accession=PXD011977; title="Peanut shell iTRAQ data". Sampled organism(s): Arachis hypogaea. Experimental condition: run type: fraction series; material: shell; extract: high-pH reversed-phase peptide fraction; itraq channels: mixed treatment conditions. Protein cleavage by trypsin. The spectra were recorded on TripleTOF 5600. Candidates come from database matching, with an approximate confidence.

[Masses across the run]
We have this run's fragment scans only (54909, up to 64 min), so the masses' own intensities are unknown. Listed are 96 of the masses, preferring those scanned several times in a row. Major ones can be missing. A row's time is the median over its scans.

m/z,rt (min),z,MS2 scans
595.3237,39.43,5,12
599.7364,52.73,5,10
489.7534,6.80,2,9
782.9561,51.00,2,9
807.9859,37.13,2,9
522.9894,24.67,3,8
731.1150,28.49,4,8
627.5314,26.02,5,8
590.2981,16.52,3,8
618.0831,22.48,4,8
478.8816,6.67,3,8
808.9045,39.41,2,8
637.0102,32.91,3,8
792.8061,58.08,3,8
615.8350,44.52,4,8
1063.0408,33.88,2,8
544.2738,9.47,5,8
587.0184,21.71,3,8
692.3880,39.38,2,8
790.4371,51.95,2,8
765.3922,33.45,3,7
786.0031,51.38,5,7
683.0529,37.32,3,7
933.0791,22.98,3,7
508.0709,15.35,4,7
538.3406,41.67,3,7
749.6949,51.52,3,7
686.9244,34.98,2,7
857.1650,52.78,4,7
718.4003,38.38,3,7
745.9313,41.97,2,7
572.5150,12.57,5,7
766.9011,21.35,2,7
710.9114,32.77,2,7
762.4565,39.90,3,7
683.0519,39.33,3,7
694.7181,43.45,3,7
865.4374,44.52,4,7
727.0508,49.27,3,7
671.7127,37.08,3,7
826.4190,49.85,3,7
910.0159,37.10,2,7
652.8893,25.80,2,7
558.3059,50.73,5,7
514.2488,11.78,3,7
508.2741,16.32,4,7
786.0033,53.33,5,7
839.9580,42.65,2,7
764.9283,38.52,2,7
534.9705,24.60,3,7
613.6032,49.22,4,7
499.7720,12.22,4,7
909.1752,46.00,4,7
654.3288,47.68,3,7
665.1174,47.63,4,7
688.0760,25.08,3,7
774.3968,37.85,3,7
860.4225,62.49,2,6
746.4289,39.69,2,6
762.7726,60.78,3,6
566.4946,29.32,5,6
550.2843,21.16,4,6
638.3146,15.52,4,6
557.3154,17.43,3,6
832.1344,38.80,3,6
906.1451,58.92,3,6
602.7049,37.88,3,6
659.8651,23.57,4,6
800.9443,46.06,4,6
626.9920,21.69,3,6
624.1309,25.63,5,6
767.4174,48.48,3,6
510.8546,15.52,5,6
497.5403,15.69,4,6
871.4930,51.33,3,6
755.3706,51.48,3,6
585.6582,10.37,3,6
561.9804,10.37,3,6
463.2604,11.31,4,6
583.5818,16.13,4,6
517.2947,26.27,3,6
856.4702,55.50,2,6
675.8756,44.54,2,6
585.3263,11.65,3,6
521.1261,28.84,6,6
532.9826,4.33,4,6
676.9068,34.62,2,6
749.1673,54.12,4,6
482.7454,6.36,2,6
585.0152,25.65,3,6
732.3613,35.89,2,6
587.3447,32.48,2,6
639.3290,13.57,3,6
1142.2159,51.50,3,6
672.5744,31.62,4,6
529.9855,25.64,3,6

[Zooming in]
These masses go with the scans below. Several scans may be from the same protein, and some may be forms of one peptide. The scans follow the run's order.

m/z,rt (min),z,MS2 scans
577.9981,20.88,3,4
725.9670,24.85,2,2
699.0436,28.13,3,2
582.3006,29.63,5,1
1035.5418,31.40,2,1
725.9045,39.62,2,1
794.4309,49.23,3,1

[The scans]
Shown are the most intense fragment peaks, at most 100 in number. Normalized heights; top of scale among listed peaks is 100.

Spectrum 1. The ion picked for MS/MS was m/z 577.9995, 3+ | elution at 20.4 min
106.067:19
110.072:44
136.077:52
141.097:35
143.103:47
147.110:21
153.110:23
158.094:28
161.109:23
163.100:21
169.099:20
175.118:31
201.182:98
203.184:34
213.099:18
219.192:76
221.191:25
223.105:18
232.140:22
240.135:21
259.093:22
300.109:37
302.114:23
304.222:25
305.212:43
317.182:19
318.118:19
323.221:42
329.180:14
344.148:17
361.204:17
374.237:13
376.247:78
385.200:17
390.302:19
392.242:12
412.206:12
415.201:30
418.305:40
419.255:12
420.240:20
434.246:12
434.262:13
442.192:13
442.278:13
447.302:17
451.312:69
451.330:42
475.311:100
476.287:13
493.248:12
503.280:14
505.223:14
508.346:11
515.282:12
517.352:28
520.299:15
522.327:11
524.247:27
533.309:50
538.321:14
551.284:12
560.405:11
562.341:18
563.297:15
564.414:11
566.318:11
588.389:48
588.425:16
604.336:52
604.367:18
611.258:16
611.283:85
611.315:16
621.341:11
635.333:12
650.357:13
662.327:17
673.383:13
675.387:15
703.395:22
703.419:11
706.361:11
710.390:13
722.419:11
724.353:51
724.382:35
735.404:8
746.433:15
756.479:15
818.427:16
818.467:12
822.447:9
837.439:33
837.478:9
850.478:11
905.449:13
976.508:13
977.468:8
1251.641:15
Fragment assignments:
158.094 → y1-NH3
175.118 → y1
305.212 → cleaved tag
376.247 → b1
475.311 → b2
476.287 → y4
515.282 → y5-H2O
533.309 → y5
560.405 → a3
588.389 → b3
604.336 → y6
703.419 → y7
756.479 → b5
818.427 → y8
905.449 → y9
976.508 → y10
Putative peptide: (itraq8)-AVLPAASDVAGTSLR
Conf.: 99%
Source protein: Protein SIEVE ELEMENT OCCLUSION B (Ahy_B09g097972, A0A444XQV9)

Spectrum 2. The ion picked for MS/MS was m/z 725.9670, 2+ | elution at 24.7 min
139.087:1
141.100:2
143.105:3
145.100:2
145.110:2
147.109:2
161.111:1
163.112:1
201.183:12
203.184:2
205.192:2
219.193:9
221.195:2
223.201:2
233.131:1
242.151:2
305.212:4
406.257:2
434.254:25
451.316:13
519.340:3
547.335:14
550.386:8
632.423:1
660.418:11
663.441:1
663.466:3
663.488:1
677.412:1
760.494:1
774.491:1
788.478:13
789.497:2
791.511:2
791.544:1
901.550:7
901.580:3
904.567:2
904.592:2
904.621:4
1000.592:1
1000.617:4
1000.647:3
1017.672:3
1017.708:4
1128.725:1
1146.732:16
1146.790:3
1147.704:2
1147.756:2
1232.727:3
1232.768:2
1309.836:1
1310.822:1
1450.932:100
Fragment assignments:
305.212 → cleaved tag
406.257 → a1
434.254 → b1
451.316 → y1
519.340 → a2
547.335 → b2
550.386 → y2
632.423 → a3
660.418 → b3
663.466 → y3
774.491 → y4-NH3
788.478 → b4
791.544 → y4
901.580 → b5
904.621 → y5
1000.647 → b6
1017.708 → y6
Putative peptide: (itraq8)-EILQIVK(itraq8)
Conf.: 99%
Source protein: S-adenosylmethionine synthase (Ahy_B06g080772, A0A444YIX8)

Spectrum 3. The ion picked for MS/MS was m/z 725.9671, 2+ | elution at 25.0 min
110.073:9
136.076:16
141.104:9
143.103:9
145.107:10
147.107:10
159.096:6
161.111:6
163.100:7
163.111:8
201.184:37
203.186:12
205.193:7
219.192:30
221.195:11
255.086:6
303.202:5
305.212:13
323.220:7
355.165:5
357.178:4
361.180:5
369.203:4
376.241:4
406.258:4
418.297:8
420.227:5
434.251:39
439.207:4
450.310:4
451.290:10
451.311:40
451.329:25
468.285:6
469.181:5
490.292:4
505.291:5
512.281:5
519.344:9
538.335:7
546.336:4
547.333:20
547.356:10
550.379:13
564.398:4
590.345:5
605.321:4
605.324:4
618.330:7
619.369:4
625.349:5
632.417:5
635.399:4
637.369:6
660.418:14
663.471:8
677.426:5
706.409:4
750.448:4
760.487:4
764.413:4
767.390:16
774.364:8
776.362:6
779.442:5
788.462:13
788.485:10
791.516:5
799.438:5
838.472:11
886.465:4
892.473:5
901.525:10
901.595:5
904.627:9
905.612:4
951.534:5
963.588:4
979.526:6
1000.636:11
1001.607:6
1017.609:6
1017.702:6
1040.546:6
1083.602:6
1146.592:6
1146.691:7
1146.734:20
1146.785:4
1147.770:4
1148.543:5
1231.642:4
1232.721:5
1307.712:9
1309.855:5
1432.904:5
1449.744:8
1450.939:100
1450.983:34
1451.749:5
Same precursor as scan 2 and at about the same time. The peaks in common include scan 2's b3, b4, b6, y1, y2, y3, y5 and y6.
Fragment assignments:
305.212 → cleaved tag
406.258 → a1
434.251 → b1
451.311 → y1
519.344 → a2
547.333 → b2
550.379 → y2
632.417 → a3
660.418 → b3
663.471 → y3
760.487 → a4
788.485 → b4
791.516 → y4
904.627 → y5
1000.636 → b6
1017.702 → y6
1450.939 → parent
Putative peptide: (itraq8)-EILQIVK(itraq8)
Conf.: 95%
Source protein: S-adenosylmethionine synthase (Ahy_B06g080772, A0A444YIX8)

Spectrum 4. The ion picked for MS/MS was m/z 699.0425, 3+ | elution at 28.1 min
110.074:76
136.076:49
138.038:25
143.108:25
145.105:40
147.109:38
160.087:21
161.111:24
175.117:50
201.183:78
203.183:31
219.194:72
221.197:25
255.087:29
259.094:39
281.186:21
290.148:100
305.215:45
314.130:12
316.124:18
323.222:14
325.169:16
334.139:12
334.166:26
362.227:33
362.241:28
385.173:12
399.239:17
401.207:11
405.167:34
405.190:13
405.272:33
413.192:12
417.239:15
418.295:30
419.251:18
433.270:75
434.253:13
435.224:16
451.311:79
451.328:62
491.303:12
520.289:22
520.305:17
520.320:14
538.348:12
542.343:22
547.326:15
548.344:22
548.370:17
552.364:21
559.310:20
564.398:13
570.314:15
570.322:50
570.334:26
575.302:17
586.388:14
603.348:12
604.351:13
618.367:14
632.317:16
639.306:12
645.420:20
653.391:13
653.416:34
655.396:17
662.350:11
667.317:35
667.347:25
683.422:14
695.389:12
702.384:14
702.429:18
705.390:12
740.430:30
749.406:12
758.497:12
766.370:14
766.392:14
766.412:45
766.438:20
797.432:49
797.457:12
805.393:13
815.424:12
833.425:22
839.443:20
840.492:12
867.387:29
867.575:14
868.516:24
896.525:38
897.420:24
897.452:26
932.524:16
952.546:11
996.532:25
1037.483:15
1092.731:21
Fragment assignments:
305.215 → cleaved tag
451.311 → y1
520.305 → b2
552.364 → y2
653.416 → y3
667.347 → b3
766.412 → b4
897.452 → b5
932.524 → b6-CH4SO
952.546 → y6
996.532 → b6
Putative peptide: (itraq8)-TNM(ox)VMVFGEITTK(itraq8)
Conf.: 90%
Source protein: S-adenosylmethionine synthase (Ahy_B06g080772, A0A444YIX8)

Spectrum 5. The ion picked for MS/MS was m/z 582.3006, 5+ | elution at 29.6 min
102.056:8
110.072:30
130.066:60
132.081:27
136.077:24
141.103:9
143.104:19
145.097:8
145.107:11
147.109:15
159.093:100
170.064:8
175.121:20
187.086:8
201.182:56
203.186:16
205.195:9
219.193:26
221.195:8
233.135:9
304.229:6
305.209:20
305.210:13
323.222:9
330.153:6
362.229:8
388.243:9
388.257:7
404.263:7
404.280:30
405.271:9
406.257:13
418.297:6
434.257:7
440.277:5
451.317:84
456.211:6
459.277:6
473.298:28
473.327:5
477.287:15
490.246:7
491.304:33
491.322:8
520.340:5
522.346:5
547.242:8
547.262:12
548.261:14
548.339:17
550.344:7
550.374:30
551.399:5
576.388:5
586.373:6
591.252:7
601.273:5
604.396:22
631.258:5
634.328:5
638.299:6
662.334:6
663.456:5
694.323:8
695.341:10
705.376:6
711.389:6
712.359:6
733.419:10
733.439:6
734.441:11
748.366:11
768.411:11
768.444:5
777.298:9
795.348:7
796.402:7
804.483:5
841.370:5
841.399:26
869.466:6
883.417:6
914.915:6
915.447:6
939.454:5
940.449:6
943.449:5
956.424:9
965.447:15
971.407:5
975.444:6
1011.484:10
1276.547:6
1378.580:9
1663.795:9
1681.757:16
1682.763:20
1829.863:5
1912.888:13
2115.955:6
Fragment assignments:
110.072 → imm(H)
136.077 → imm(Y)
159.093 → imm(W)
305.210 → cleaved tag
388.243 → y4-NH3 2+
406.257 → b1
451.317 → y1
459.277 → b2-H2O
477.287 → b2
520.340 → a3
548.339 → b3
550.374 → y2
663.456 → y3
711.389 → b4
748.366 → b11 2+
768.411 → b5
841.399 → b13 2+
914.915 → b14 2+
956.424 → b15-H2O 2+
965.447 → b15 2+
1663.795 → b13-H2O
1681.757 → b13
1682.763 → b13 13C
1912.888 → b15-NH3
2115.955 → b16
Putative peptide: (itraq8)-TAAYGHFGRDDADFTWEIVK(itraq8)
Conf.: 99%
Source protein: S-adenosylmethionine synthase (Ahy_B06g080772, A0A444YIX8)

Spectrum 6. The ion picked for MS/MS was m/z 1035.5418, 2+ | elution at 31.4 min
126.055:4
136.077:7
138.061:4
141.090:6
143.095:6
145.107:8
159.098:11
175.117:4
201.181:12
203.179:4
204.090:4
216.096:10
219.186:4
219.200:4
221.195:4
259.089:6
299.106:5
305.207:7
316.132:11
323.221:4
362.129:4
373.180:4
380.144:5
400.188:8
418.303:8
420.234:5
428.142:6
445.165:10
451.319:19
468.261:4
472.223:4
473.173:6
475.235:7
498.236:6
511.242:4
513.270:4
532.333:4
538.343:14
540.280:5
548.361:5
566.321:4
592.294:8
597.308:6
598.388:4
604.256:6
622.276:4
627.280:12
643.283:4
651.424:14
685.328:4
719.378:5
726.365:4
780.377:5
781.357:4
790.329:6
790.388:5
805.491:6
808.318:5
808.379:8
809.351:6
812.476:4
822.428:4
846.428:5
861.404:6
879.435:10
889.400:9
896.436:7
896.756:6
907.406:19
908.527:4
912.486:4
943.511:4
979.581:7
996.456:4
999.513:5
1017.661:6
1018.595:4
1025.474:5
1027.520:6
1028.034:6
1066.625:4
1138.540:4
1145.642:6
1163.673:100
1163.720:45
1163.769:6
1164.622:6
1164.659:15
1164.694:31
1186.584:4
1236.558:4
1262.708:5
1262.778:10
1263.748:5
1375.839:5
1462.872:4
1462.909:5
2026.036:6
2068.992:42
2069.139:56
Fragment assignments:
136.077 → imm(Y)
305.207 → cleaved tag
316.132 → b2
445.165 → b3
451.319 → y1
538.343 → y2
651.424 → y3
790.329 → b6-H2O
889.400 → b7-H2O
907.406 → b7
979.581 → y6
1066.625 → y7
1163.673 → y8
1375.839 → y10
1462.872 → y11
Putative peptide: WEEYSLVPSSQIISK(itraq8)
Conf.: 99%
Source protein: 2-alkenal reductase (NADP(+)-dependent) (Ahy_B09g095472, A0A444XES3)

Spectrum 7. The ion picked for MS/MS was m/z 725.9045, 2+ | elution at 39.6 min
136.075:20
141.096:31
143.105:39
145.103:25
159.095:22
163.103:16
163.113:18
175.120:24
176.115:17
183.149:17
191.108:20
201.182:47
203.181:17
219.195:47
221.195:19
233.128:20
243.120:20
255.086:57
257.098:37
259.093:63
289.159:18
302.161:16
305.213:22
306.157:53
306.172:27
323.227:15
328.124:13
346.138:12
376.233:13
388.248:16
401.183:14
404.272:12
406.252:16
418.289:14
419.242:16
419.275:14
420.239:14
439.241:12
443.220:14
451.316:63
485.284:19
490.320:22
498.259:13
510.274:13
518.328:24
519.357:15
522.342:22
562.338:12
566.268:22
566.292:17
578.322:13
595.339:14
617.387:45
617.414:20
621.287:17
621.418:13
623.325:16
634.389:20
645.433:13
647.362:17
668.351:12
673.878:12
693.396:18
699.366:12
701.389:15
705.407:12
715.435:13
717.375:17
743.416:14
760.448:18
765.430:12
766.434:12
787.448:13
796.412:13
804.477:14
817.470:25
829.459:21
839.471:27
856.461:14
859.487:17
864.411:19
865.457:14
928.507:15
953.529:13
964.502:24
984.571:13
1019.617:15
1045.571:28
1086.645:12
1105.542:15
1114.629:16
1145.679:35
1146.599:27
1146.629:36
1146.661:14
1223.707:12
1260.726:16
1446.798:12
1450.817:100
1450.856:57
Fragment assignments:
175.120 → y1
305.213 → cleaved tag
306.157 → y2
406.252 → b1
647.362 → y5
705.407 → b4
804.477 → b5
817.470 → y7
1045.571 → y9
1145.679 → b8
1450.817 → parent
Putative peptide: (itraq8)-TLDAVLLN(deam)MR
Conf.: 55%
Source protein: 2-alkenal reductase (NADP(+)-dependent) (Ahy_B09g095472, A0A444XES3), if the peptide is right

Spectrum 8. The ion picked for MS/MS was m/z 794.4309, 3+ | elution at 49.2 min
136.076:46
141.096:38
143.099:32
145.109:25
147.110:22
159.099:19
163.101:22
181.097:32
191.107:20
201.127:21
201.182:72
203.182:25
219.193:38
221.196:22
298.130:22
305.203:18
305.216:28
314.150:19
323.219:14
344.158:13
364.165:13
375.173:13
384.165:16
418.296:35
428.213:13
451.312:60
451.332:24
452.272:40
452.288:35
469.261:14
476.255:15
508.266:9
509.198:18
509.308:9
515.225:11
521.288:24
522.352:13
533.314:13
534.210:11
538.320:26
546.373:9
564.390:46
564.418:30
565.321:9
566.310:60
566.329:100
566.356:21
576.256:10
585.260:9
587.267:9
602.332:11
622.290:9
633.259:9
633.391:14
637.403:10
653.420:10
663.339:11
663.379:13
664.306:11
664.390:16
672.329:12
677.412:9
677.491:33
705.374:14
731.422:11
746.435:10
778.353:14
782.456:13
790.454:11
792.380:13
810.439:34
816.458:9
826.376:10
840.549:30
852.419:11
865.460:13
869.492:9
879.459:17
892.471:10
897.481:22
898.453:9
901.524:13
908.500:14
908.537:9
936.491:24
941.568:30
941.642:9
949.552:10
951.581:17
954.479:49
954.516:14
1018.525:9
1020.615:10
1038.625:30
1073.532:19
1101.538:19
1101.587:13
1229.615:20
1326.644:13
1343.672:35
Fragment assignments:
136.076 → imm(Y)
305.216 → cleaved tag
451.312 → y1
452.288 → b1
538.320 → a2
566.329 → b2
663.379 → b3
677.491 → y3
782.456 → a4
810.439 → b4
840.549 → y4
879.459 → b5-H2O
897.481 → b5
908.500 → y13 2+
936.491 → b6-H2O
954.516 → b6
1101.587 → b7
1229.615 → b8
1326.644 → b9-NH3
1343.672 → b9
Putative peptide: (itraq8)-FNPFSGFQNPTYILK(itraq8)
Conf.: 99%
Source protein: CYTH domain-containing protein (Ahy_B01g056531, A0A445AZ07)

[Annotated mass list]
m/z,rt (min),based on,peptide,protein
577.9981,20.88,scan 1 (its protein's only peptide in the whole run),(itraq8)-AVLPAASDVAGTSLR,Protein SIEVE ELEMENT OCCLUSION B (A0A444XQV9) (rests on one peptide)
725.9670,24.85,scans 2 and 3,(itraq8)-EILQIVK(itraq8),S-adenosylmethionine synthase (A0A444YIX8)
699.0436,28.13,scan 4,(itraq8)-TNM(ox)VMVFGEITTK(itraq8),S-adenosylmethionine synthase (A0A444YIX8)
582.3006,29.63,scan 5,(itraq8)-TAAYGHFGRDDADFTWEIVK(itraq8),S-adenosylmethionine synthase (A0A444YIX8)
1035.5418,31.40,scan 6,WEEYSLVPSSQIISK(itraq8),2-alkenal reductase (NADP(+)-dependent) (A0A444XES3)
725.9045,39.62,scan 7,(itraq8)-TLDAVLLN(deam)MR (uncertain),"2-alkenal reductase (NADP(+)-dependent) (A0A444XES3), if the peptide is right"
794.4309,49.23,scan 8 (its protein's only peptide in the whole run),(itraq8)-FNPFSGFQNPTYILK(itraq8),CYTH domain-containing protein (A0A445AZ07) (rests on one peptide)

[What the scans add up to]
- Scans 2, 3, 4 and 5: 3 peptides of S-adenosylmethionine synthase (Ahy_B06g080772, A0A444YIX8). These scans cover residues 50-62, 334-340 and 366-385 of its 394 residues.